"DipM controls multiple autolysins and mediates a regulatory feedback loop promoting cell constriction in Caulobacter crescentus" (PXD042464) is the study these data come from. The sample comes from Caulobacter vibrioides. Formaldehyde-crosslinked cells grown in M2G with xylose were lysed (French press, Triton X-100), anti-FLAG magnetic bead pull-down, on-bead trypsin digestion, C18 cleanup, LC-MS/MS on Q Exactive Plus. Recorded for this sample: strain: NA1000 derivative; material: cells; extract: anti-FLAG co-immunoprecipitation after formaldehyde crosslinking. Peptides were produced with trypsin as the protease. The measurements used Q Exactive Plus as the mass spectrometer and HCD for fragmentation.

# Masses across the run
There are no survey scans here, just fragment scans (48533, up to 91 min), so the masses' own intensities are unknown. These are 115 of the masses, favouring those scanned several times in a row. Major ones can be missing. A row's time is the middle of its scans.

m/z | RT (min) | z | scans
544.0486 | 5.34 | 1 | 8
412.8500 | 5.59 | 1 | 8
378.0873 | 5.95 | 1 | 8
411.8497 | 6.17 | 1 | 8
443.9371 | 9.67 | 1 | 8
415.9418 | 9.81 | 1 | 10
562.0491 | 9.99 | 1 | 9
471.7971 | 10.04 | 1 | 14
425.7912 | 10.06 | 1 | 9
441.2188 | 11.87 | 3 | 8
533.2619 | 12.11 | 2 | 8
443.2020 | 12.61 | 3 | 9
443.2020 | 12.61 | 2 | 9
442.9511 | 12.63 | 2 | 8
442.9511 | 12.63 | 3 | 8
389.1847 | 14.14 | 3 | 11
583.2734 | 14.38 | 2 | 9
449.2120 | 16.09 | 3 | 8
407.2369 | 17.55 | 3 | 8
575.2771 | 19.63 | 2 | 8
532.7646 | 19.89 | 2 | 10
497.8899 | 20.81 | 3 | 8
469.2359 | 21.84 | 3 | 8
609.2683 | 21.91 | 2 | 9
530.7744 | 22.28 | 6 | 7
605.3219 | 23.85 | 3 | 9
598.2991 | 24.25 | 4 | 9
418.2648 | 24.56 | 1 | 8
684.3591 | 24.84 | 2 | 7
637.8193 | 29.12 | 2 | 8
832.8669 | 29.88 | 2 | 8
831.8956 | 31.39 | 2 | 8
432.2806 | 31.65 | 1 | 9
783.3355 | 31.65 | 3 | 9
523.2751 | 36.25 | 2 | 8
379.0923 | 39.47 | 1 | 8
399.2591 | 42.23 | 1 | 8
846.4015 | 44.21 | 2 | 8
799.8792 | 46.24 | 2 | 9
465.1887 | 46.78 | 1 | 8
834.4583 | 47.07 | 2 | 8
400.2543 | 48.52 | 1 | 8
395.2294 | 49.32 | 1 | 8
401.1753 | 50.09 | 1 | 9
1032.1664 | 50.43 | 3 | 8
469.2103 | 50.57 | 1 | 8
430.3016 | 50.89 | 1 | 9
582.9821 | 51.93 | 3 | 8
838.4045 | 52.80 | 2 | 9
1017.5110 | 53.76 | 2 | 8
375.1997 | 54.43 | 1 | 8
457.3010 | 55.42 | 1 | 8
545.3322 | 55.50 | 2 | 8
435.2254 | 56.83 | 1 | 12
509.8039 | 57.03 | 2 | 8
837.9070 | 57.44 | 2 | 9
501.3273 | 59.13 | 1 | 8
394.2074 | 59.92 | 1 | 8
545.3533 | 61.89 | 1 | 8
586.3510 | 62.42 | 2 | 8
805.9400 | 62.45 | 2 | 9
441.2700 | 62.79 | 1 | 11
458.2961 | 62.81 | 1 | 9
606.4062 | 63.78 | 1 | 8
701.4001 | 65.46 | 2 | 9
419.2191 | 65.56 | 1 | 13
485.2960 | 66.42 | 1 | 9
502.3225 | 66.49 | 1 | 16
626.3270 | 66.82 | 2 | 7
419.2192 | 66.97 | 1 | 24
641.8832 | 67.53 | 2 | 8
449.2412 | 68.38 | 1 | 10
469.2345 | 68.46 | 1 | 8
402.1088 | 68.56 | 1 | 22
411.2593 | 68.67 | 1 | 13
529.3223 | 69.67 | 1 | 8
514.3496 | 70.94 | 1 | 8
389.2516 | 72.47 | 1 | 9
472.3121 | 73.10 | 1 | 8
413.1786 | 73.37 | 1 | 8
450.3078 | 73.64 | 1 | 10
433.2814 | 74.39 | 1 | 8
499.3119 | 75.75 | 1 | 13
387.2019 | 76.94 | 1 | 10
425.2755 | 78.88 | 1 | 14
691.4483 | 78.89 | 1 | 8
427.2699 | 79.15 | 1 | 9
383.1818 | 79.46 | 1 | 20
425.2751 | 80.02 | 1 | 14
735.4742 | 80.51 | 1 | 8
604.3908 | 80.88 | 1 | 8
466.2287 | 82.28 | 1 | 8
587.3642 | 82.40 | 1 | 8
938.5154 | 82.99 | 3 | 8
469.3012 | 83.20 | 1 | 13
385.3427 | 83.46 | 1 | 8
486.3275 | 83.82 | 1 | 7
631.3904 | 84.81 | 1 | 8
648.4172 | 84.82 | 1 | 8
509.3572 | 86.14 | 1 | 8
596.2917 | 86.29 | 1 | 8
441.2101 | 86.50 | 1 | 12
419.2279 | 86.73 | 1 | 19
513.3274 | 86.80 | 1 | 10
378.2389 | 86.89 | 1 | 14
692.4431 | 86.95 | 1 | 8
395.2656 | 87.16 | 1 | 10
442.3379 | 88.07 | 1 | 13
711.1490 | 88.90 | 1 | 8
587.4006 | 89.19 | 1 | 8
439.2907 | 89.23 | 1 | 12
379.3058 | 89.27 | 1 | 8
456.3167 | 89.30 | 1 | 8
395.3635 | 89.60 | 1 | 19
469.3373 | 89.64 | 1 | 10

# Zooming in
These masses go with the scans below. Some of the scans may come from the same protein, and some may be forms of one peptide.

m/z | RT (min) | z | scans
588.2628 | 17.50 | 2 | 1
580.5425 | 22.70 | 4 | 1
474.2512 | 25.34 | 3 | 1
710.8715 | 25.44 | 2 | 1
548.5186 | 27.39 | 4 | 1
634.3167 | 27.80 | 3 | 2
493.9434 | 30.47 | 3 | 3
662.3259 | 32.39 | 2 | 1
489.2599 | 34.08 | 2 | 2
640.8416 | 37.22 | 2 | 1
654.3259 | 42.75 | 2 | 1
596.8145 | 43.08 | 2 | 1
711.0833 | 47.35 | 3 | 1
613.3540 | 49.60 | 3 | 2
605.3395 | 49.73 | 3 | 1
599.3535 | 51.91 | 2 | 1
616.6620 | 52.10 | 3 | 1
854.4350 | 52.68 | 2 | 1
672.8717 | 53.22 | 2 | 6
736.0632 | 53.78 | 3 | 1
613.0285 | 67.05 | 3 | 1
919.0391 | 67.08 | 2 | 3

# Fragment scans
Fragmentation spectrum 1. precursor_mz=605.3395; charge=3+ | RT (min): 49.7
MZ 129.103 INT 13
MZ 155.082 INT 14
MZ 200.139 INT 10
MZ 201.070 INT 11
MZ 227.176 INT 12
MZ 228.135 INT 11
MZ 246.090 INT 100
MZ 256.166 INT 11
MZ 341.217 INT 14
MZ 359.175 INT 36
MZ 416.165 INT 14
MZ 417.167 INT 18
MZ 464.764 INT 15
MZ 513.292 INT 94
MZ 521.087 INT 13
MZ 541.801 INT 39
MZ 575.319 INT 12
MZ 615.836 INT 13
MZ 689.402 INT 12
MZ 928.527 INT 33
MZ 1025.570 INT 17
Fragment ions: 129.103 y1-H2O, 155.082 GP internal, 200.139 y2-H2O, 227.176 LI internal, 228.135 NL internal, 246.090 b2, 341.217 NLI internal, 359.175 b3, 464.764 y10^2, 513.292 y11^2, 541.801 y12^2, 689.402 y7, 928.527 y10, 1025.570 y11
Match: MNLILFGPPAAGKGTQAK (strong)

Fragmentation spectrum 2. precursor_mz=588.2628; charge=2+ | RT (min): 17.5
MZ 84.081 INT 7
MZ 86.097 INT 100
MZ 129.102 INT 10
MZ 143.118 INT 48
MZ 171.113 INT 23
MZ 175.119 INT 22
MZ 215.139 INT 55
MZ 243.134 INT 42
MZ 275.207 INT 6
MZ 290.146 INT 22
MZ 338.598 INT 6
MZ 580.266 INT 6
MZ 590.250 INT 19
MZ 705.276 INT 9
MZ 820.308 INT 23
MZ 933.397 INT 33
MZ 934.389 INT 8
Fragment ions: 86.097 immonium L/I, 175.119 y1, 215.139 a2, 243.134 b2, 290.146 y2, 590.250 y5, 705.276 y6, 820.308 y7, 933.397 y8
Match: LEIDDQGDDR (very strong)

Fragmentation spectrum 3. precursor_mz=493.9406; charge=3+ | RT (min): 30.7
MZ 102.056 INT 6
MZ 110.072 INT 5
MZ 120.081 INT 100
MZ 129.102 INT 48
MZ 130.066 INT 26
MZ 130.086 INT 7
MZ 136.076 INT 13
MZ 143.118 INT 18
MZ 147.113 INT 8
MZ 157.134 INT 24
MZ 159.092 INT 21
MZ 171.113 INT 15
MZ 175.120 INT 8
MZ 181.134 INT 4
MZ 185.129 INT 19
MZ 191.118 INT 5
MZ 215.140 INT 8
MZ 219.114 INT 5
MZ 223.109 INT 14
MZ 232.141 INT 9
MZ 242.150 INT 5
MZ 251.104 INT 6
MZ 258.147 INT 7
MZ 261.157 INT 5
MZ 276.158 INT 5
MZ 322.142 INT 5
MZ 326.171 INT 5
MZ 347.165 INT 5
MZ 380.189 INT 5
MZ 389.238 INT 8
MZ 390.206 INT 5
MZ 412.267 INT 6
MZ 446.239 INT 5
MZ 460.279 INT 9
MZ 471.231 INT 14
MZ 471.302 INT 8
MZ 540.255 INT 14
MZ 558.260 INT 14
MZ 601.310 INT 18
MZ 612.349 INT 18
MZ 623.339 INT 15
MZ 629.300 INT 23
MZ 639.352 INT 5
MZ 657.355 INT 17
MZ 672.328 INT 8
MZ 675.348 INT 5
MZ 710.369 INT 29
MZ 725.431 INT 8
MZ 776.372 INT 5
Fragment ions: 102.056 immonium E, 129.102 y1-H2O, 130.066 y2-NH3^2, 130.086 y1-NH3, 136.076 immonium Y, 147.113 y1, 258.147 y2-H2O, 276.158 y2, 322.142 SYA internal, 389.238 y3, 460.279 y4, 623.339 y5, 657.355 b7, 710.369 y6
Match: AKATVGEISYALEK (very strong)

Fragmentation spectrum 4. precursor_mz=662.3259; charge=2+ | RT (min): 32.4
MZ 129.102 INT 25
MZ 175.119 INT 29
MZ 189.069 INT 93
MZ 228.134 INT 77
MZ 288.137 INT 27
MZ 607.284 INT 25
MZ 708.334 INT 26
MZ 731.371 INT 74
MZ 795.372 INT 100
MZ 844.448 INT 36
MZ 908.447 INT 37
Fragment ions: 175.119 y1, 189.069 b2, 228.134 VQ internal, 288.137 b3, 607.284 y5, 708.334 y6, 731.371 y7-CH4SO, 795.372 y7, 844.448 y8-CH4SO, 908.447 y8
Match: GMVQLSTGDM(ox)LR (very strong)

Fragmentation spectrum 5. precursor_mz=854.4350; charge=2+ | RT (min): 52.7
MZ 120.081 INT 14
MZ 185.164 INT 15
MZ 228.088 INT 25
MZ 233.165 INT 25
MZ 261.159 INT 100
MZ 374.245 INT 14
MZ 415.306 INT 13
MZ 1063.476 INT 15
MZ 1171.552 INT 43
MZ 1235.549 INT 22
Fragment ions: 120.081 immonium F, 233.165 a2, 261.159 b2, 374.245 b3, 1063.476 y9, 1171.552 y11-CH4SO, 1235.549 y11
Match: LFLVTAEDTPDALM(ox)R (strong)

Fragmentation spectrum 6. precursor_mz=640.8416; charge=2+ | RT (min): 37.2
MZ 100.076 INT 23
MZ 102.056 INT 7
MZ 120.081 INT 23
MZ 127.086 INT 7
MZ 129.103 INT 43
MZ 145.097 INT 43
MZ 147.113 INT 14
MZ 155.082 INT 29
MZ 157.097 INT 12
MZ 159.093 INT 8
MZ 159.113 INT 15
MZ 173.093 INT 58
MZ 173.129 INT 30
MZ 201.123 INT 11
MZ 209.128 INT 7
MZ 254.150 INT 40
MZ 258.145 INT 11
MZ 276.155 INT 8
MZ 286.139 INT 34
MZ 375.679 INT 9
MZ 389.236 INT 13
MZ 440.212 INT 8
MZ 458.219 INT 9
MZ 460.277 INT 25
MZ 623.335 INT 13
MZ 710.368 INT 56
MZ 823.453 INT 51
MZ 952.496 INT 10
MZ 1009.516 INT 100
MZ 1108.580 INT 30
Compared with scan 3, this peptide measures about 199.13 Da lighter. Shared peaks include that scan's y1, y2, y3, y4, y5 and y6. Shifted by that mass: scan 3's b7 to 458.219 (b5 here).
Fragment ions: 102.056 immonium E, 129.103 y1-H2O, 145.097 a2, 147.113 y1, 155.082 b2-H2O, 157.097 VG internal, 173.093 b2, 173.129 TV-CO internal, 201.123 TV internal, 254.150 b3-H2O, 258.145 y2-H2O, 276.155 y2, 286.139 VGE internal, 389.236 y3, 440.212 b5-H2O, 458.219 b5, 460.277 y4, 623.335 y5, 710.368 y6, 823.453 y7, 952.496 y8, 1009.516 y9, 1108.580 y10
Match: ATVGEISYALEK (very strong)

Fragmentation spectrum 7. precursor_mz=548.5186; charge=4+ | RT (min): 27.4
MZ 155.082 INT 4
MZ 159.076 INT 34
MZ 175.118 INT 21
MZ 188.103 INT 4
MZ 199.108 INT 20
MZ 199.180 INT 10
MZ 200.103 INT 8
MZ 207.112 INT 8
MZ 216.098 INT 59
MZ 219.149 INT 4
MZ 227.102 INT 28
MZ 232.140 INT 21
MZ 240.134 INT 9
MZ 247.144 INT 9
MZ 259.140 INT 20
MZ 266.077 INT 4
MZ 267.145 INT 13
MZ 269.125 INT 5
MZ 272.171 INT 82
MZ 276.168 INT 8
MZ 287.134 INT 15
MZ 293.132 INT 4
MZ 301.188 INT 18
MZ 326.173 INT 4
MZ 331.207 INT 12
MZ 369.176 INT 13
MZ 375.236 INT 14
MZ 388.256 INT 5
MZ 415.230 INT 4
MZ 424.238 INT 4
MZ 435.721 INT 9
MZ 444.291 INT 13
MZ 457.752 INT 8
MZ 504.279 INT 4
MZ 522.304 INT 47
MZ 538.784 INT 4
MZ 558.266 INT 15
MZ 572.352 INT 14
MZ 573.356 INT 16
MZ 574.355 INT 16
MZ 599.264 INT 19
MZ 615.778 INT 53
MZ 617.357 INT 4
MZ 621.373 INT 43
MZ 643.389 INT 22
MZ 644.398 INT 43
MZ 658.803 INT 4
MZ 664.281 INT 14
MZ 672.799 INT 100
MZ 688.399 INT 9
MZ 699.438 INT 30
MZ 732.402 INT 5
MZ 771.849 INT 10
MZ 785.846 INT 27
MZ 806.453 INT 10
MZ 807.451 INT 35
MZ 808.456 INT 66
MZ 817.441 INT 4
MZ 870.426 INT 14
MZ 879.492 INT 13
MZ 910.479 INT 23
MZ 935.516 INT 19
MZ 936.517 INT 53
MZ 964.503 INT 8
Fragment ions: 175.118 y1, 259.140 y2-NH3, 276.168 y2, 326.173 PEV internal, 375.236 y3, 415.230 y7-H2O^2, 424.238 y7^2, 522.304 y4, 558.266 b9^2, 615.778 b10^2, 621.373 y5, 664.281 b11-NH3^2, 672.799 b11^2, 732.402 y6-H2O, 785.846 b13^2
Match: RFEEQGRPDDNPEVFVTR (strong)

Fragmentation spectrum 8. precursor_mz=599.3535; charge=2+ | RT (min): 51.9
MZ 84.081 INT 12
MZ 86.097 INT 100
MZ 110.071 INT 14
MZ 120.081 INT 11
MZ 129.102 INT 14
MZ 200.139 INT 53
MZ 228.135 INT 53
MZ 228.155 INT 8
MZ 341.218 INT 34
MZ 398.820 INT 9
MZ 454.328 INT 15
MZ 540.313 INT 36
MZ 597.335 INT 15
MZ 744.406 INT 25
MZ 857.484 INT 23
Fragment ions: 84.081 immonium K-NH3, 86.097 immonium L/I, 120.081 immonium F, 129.102 y1-H2O, 200.139 a2, 228.135 b2, 341.218 b3, 540.313 y6, 597.335 y7, 744.406 y8, 857.484 y9
Match: NLILFGPPAAGK (strong)

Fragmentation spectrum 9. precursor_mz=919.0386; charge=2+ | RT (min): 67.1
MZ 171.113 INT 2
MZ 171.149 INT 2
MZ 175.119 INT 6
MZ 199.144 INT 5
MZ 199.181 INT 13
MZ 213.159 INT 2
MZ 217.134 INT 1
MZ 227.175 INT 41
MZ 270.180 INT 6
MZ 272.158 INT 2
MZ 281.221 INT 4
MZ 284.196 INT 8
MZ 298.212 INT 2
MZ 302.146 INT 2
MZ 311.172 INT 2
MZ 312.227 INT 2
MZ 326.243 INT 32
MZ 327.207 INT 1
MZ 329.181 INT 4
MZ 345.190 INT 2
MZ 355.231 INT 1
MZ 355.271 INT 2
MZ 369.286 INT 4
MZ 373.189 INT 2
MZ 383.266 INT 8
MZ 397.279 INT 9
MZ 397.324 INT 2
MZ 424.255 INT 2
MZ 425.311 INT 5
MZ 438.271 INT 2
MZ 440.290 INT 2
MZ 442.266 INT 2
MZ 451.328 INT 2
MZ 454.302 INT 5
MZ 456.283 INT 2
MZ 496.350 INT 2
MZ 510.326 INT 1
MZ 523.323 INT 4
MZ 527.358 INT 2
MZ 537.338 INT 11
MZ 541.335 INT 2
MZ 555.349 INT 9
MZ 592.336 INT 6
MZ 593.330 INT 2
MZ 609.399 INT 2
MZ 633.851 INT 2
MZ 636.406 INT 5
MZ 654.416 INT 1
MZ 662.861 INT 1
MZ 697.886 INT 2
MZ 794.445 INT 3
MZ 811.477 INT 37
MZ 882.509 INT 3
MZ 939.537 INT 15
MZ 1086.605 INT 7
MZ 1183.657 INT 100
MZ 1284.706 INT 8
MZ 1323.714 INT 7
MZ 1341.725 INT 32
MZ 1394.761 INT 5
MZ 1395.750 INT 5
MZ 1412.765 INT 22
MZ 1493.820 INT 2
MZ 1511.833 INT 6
Fragment ions: 171.113 VA internal, 171.149 VV-CO internal, 175.119 y1, 199.144 VV internal, 199.181 a2, 213.159 LV internal, 227.175 b2, 270.180 VVA internal, 312.227 LVV internal, 326.243 b3, 329.181 VAGT internal, 373.189 PFGA internal, 383.266 LVVA internal, 425.311 b4, 496.350 b5, 592.336 y12^2, 633.851 y13-H2O^2, 636.406 b7-H2O, 654.416 b7, 697.886 y15-H2O^2, 794.445 y8-NH3, 811.477 y8, 882.509 y9, 939.537 y10, 1086.605 y11, 1183.657 y12, 1284.706 y13, 1323.714 y14-H2O, 1341.725 y14, 1394.761 y15-H2O, 1412.765 y15, 1493.820 y16-H2O, 1511.833 y16
Match: LLVVAGTPFGAPGAANLLR (very strong)

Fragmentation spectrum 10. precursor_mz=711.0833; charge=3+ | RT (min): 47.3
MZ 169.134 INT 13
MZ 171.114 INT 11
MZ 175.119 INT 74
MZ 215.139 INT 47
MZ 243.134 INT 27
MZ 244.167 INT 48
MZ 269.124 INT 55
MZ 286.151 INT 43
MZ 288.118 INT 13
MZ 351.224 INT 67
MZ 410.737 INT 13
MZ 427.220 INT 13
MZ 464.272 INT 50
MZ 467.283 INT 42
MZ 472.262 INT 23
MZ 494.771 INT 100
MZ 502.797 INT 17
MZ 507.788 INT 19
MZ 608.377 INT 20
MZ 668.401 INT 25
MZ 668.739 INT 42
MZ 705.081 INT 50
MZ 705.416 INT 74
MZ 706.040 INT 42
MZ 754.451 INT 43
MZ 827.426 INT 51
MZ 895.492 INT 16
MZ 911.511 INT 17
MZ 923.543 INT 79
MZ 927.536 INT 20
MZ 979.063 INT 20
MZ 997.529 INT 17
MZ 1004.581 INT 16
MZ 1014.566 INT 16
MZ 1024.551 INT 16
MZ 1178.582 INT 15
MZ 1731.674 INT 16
Fragment ions: 171.114 AV internal, 175.119 y1, 215.139 EI-CO internal, 243.134 EI internal, 269.124 b2-NH3, 286.151 b2, 351.224 y6^2, 410.737 b7^2, 427.220 LSPE internal, 464.272 y8^2, 467.283 b8^2, 502.797 b9^2, 507.788 y9^2, 705.081 p-H2O^3, 705.416 p-H2O^3 M+1, 754.451 y14^2, 923.543 y17^2, 927.536 y8, 979.063 b18^2, 1004.581 b9, 1014.566 y9
Match: ERPLQPVLALSPEISAVRR (very strong)

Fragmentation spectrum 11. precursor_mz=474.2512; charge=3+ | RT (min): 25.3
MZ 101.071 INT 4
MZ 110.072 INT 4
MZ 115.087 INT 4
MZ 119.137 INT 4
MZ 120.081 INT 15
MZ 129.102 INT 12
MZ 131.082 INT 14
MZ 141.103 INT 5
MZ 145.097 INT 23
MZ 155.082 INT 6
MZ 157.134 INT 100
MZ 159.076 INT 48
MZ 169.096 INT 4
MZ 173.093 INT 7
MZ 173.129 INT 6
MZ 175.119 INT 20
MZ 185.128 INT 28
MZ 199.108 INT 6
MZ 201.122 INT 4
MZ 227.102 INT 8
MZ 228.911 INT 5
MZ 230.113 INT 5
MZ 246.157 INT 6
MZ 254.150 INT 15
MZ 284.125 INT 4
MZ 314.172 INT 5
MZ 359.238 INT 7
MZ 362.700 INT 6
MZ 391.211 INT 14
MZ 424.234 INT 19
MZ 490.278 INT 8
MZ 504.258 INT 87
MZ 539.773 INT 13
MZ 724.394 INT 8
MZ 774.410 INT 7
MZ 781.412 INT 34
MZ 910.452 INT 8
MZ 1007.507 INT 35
Fragment ions: 110.072 immonium H, 131.082 SA-CO internal, 141.103 AP-CO internal, 155.082 GP internal, 157.134 a2, 159.076 SA internal, 169.096 AP internal, 173.129 LS-CO internal, 175.119 y1, 185.128 b2, 199.108 PE-CO internal, 201.122 LS internal, 227.102 PE internal, 230.113 SAA internal, 254.150 b3-H2O, 284.125 PEG internal, 314.172 y5^2, 359.238 y3, 362.700 y6^2, 391.211 y7^2, 490.278 y4, 504.258 y9^2, 539.773 y10^2, 724.394 y6, 781.412 y7, 910.452 y8, 1007.507 y9
Match: ALSAAPEGPHMAIR (very strong)

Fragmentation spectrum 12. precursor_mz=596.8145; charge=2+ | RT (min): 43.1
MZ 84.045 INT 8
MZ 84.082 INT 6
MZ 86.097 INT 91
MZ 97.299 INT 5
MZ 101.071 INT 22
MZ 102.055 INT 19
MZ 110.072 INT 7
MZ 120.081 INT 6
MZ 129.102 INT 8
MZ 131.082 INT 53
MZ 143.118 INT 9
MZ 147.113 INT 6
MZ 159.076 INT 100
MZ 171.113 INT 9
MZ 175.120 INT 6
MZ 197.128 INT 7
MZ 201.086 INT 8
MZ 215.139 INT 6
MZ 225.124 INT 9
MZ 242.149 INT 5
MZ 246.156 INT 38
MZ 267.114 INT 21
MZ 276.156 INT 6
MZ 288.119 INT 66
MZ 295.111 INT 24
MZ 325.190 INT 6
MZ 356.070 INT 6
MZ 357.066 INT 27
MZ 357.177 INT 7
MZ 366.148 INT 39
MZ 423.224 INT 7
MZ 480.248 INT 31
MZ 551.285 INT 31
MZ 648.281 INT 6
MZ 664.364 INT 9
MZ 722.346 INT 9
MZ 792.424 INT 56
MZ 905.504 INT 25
Fragment ions: 84.045 immonium E-H2O, 84.082 immonium K-NH3, 86.097 immonium L/I, 102.055 immonium E, 120.081 immonium F, 129.102 y1-H2O, 131.082 a2, 143.118 LG-CO internal, 147.113 y1, 159.076 b2, 171.113 LG internal, 201.086 AE internal, 242.149 LGA internal, 276.156 y2, 288.119 b3, 423.224 y3, 480.248 y4, 551.285 y5, 664.364 y6, 792.424 y8, 905.504 y9
Match: SAELGALAGFEK (very strong)

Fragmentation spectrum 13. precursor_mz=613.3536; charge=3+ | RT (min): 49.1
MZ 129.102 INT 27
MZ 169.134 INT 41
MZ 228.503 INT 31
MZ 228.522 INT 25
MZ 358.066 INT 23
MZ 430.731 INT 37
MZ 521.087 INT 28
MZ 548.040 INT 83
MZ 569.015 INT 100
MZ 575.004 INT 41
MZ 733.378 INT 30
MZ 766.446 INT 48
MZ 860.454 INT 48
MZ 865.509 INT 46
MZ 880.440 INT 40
Fragment ions: 129.102 y1-H2O, 430.731 y8^2, 766.446 b8, 860.454 y8, 865.509 b9
Match: KGVAVPDVVIPM(ox)SPLTAK (weak)

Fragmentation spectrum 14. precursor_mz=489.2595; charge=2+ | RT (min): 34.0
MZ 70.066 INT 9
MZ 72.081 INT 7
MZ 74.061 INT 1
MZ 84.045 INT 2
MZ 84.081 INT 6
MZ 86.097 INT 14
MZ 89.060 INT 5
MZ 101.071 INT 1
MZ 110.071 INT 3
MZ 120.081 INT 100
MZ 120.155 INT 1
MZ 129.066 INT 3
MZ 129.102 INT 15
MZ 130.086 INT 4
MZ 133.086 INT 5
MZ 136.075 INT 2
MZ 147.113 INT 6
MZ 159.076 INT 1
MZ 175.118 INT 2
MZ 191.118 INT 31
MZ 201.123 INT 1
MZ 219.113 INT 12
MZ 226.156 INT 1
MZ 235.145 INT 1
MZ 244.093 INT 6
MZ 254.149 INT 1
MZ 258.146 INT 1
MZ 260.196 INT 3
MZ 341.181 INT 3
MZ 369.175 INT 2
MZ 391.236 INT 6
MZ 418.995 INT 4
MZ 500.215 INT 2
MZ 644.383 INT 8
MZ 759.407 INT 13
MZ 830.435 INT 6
Fragment ions: 70.066 immonium P, 72.081 immonium V, 84.081 immonium K-NH3, 86.097 immonium L/I, 120.081 immonium F, 129.102 y1-H2O, 130.086 y1-NH3, 147.113 y1, 191.118 a2, 219.113 b2, 244.093 ADG internal, 254.149 GPV internal, 260.196 y2, 369.175 DGPV internal, 391.236 y3, 644.383 y6, 759.407 y7, 830.435 y8
Match: FADGPVMLK (very strong)

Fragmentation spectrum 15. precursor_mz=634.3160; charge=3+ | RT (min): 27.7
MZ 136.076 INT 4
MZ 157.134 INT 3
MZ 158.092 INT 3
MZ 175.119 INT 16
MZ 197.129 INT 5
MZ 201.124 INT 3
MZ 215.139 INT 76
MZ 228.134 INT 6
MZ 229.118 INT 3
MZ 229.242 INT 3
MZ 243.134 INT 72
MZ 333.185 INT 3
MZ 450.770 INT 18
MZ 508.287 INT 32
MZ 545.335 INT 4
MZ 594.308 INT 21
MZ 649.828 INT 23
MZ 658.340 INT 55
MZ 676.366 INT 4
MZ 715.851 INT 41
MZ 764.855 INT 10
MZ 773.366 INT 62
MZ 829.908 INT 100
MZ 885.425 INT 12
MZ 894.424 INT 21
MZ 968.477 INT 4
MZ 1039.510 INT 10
Fragment ions: 158.092 y1-NH3, 175.119 y1, 201.124 ID-CO internal, 215.139 a2, 228.134 QV internal, 229.118 ID internal, 243.134 b2, 333.185 y3, 450.770 y8^2, 508.287 y9^2, 545.335 y5, 594.308 y11^2, 649.828 y12-NH3^2, 658.340 y12^2, 715.851 y13^2, 764.855 y14-NH3^2, 773.366 y14^2, 829.908 y15^2, 885.425 y16-H2O^2, 894.424 y16^2
Match: LEIDDQGDDRAQVLASR (very strong)

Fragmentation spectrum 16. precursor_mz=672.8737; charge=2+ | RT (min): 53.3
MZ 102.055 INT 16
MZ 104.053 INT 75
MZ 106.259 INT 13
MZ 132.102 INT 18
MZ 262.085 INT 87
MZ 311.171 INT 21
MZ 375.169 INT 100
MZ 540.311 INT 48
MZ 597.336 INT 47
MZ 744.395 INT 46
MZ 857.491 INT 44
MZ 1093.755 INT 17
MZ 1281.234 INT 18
Compared with scan 8, this peptide measures about 147.04 Da heavier. Shared peaks include scan 8's y6, y7, y8 and y9. Moved by the same mass: scan 8's b2 to 375.169 (b3 here).
Fragment ions: 104.053 immonium M, 262.085 b2, 311.171 b3-CH4SO, 375.169 b3, 540.311 y6, 597.336 y7, 744.395 y8, 857.491 y9
Match: M(ox)NLILFGPPAAGK (very strong)

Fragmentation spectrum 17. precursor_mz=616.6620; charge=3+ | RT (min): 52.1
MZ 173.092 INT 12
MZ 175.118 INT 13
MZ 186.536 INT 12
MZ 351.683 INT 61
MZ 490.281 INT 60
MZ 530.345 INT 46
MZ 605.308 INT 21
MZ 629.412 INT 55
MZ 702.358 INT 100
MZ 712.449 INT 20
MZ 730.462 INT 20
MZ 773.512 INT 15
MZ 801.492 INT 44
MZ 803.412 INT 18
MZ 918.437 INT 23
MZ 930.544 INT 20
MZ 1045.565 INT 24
Fragment ions: 173.092 TA internal, 175.118 y1, 351.683 y6^2, 490.281 y4, 530.345 b4, 605.308 y5, 629.412 b5, 702.358 y6, 712.449 b6-H2O, 730.462 b6, 801.492 b7, 803.412 y7, 918.437 y8, 930.544 b8, 1045.565 b9
Match: RLFLVTAEDTPDALMR (very strong)

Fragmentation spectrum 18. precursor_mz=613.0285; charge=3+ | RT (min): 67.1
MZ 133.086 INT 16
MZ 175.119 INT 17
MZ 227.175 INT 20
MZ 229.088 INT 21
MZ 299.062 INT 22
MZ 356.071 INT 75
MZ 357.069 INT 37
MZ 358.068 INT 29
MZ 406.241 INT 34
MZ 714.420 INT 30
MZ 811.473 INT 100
The same neutral mass as scan 9, in a different charge state and at about the same time. The peaks in common include that scan's b2, y1 and y8.
Fragment ions: 175.119 y1, 227.175 b2, 406.241 y8^2, 714.420 y7, 811.473 y8
Match: LLVVAGTPFGAPGAANLLR (weak)

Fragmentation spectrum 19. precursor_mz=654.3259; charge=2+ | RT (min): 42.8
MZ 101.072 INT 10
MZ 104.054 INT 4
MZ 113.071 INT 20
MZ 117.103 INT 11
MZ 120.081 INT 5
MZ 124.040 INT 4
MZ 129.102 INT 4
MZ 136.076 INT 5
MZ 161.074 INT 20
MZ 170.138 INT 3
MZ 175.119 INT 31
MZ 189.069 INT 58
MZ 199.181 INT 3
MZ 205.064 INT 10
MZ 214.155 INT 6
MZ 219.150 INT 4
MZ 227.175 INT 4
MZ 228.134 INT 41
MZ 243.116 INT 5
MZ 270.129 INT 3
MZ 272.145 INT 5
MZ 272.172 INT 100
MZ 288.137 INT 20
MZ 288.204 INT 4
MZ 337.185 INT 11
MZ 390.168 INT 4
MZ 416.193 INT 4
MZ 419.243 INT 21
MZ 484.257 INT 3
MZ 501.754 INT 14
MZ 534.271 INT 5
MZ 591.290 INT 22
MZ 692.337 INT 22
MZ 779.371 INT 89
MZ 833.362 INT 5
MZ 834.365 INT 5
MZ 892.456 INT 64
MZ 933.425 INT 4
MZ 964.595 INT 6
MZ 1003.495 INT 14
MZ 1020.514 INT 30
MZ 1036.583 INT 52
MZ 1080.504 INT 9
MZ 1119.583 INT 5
Against scan 4, the neutral mass is about 16.00 Da lighter. The peaks in common include scan 4's b2, b3 and y1. Shifted by that mass: scan 4's y5 to 591.290, y6 to 692.337, y7 to 779.371, y8 to 892.456.
Fragment ions: 101.072 immonium Q, 104.054 immonium M, 161.074 a2, 175.119 y1, 189.069 b2, 228.134 VQ internal, 270.129 b3-H2O, 288.137 b3, 288.204 y2, 416.193 b4, 419.243 y3, 501.754 y9-H2O^2, 534.271 y4, 591.290 y5, 692.337 y6, 779.371 y7, 892.456 y8, 1003.495 y9-NH3, 1020.514 y9, 1119.583 y10
Match: GMVQLSTGDMLR (very strong)

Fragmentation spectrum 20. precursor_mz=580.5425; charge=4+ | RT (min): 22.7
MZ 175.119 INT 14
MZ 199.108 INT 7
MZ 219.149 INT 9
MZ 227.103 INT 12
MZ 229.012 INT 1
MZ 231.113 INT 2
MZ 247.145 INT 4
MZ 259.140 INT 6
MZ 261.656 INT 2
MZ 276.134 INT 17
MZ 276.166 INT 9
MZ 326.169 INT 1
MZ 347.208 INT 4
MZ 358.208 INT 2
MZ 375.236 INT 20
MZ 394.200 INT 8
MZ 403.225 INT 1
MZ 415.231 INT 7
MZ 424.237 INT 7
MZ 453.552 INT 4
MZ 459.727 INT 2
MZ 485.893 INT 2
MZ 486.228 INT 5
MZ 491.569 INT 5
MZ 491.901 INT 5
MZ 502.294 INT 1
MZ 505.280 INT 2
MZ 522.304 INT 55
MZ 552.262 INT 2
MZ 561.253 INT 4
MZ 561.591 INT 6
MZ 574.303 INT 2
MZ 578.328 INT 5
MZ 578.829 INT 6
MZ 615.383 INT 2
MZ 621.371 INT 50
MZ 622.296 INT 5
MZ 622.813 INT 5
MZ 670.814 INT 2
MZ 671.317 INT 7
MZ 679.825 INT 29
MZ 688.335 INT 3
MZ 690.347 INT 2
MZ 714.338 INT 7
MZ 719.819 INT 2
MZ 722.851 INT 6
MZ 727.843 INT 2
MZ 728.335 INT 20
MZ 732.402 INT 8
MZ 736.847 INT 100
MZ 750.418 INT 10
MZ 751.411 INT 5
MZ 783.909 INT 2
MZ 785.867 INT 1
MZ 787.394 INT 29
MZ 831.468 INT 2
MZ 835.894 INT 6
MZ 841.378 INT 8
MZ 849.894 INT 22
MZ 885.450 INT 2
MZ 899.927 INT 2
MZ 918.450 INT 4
Against scan 7, this peptide measures about 128.10 Da heavier. Shared peaks include that scan's y1, y2, y3, y4, y5 and y7^2. Shifted by that mass, divided by the ion's charge: that scan's b10^2 to 679.825 (b11^2 here), b11^2 to 736.847 (b12^2 here), b13^2 to 849.894 (b14^2 here).
Fragment ions: 175.119 y1, 199.108 PE-CO internal, 219.149 VF-CO internal, 227.103 PE internal, 247.145 VF internal, 259.140 y2-NH3, 261.656 y4^2, 276.166 y2, 326.169 PEV internal, 358.208 y3-NH3, 375.236 y3, 415.231 y7-H2O^2, 424.237 y7^2, 453.552 b11^3, 491.569 b12^3, 491.901 b12^3 M+1, 505.280 y4-NH3, 522.304 y4, 621.371 y5, 670.814 b11-H2O^2, 671.317 b11-NH3^2, 679.825 b11^2, 727.843 b12-H2O^2, 728.335 b12-NH3^2, 732.402 y6-H2O, 736.847 b12^2, 750.418 y6, 841.378 b14-NH3^2, 849.894 b14^2
Match: KRFEEQGRPDDNPEVFVTR (very strong)

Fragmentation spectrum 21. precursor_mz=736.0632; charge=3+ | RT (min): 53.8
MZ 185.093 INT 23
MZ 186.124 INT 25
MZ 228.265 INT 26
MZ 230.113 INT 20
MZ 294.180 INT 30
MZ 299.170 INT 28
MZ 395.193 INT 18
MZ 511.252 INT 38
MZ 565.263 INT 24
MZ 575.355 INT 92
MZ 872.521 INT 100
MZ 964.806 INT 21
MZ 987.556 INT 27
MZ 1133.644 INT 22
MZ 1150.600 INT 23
Fragment ions: 185.093 PS internal, 186.124 GK internal, 230.113 b2, 294.180 y2, 299.170 INA internal, 511.252 b5-NH3, 575.355 y5, 872.521 y8, 987.556 y9, 1150.600 y10
Match: QTINALETGKYDPSLPLAFK (strong)

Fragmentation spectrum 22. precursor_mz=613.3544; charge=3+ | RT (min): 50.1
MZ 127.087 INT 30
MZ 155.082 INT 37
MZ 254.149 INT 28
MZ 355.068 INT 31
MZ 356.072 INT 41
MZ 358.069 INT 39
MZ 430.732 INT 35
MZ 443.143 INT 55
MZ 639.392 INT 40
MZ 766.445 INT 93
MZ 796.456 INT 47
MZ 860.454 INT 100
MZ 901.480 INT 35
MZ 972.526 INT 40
Fragment ions: 430.732 y8^2, 766.445 b8, 796.456 y8-CH4SO, 860.454 y8
Match: KGVAVPDVVIPM(ox)SPLTAK (weak)

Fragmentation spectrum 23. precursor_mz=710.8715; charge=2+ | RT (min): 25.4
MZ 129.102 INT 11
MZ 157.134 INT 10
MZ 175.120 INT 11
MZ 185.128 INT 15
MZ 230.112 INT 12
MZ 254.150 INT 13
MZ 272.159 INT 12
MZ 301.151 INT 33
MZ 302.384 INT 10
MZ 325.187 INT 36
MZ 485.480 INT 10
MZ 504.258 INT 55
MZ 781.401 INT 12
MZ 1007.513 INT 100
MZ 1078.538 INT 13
The same neutral mass as scan 11, in a different charge state and at about the same time. Recurring here: that scan's b2, y1, y7, y9 and y9^2.
Fragment ions: 157.134 a2, 175.120 y1, 185.128 b2, 230.112 SAA internal, 254.150 b3-H2O, 272.159 b3, 325.187 b4-H2O, 504.258 y9^2, 781.401 y7, 1007.513 y9, 1078.538 y10
Match: ALSAAPEGPHMAIR (strong)

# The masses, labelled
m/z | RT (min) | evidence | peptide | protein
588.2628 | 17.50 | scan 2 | LEIDDQGDDR | ACT domain protein (A0A0H3C6G6)
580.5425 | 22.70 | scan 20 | KRFEEQGRPDDNPEVFVTR | adk
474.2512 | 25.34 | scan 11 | ALSAAPEGPHMAIR | ACT domain protein (A0A0H3C6G6)
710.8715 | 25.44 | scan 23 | ALSAAPEGPHMAIR | ACT domain protein (A0A0H3C6G6)
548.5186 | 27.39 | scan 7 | RFEEQGRPDDNPEVFVTR | adk
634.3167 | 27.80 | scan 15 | LEIDDQGDDRAQVLASR | ACT domain protein (A0A0H3C6G6)
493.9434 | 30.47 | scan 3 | AKATVGEISYALEK | Methylmalonyl-CoA mutase (A0A0H3C9U4)
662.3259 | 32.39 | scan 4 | GMVQLSTGDM(ox)LR | adk
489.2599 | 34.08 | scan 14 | FADGPVMLK | Pyruvate kinase (A0A0H3C915)
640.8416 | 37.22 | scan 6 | ATVGEISYALEK | Methylmalonyl-CoA mutase (A0A0H3C9U4)
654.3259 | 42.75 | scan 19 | GMVQLSTGDMLR | adk
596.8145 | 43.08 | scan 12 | SAELGALAGFEK | Phosphomannomutase/phosphoglucomutase (A0A0H3CAF5)
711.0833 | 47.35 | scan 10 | ERPLQPVLALSPEISAVRR | Pyruvate kinase (A0A0H3C915)
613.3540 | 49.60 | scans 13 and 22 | KGVAVPDVVIPM(ox)SPLTAK (uncertain) | Pyruvate kinase (A0A0H3C915), if the peptide is right
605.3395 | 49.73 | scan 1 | MNLILFGPPAAGKGTQAK | adk
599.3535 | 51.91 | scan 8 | NLILFGPPAAGK | adk
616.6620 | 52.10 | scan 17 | RLFLVTAEDTPDALMR | ACT domain protein (A0A0H3C6G6)
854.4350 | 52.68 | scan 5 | LFLVTAEDTPDALM(ox)R | ACT domain protein (A0A0H3C6G6)
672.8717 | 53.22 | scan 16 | M(ox)NLILFGPPAAGK | adk
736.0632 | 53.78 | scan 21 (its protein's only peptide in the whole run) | QTINALETGKYDPSLPLAFK | Cro/CI-family transcriptional regulator (A0A0H3C8R8) (rests on one peptide)
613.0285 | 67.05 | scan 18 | LLVVAGTPFGAPGAANLLR (uncertain) | Pyruvate kinase (A0A0H3C915), if the peptide is right
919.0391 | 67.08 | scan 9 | LLVVAGTPFGAPGAANLLR | Pyruvate kinase (A0A0H3C915)

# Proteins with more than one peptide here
- Scans 1, 4, 7, 8, 16, 19 and 20: 6 peptides of Adenylate kinase (adk, B8H4F5). These scans cover residues 1-18, 25-36 and 126-144 of its 191 residues.
- Scans 2, 5, 11, 15, 17 and 23: 5 peptides of ACT domain protein (CCNA_01092, A0A0H3C6G6). These scans cover residues 25-40 and 54-84 of its 100 residues.
- Scans 3 and 6: 2 peptides of Methylmalonyl-CoA mutase (CCNA_02459, A0A0H3C9U4). These scans cover residues 524-537 of its 714 residues.
- Scans 9, 10 and 14: 3 peptides of Pyruvate kinase (CCNA_02130, A0A0H3C915). These scans cover residues 80-88, 388-406 and 447-465 of its 476 residues. Scans 13, 18 and 22 may belong here too.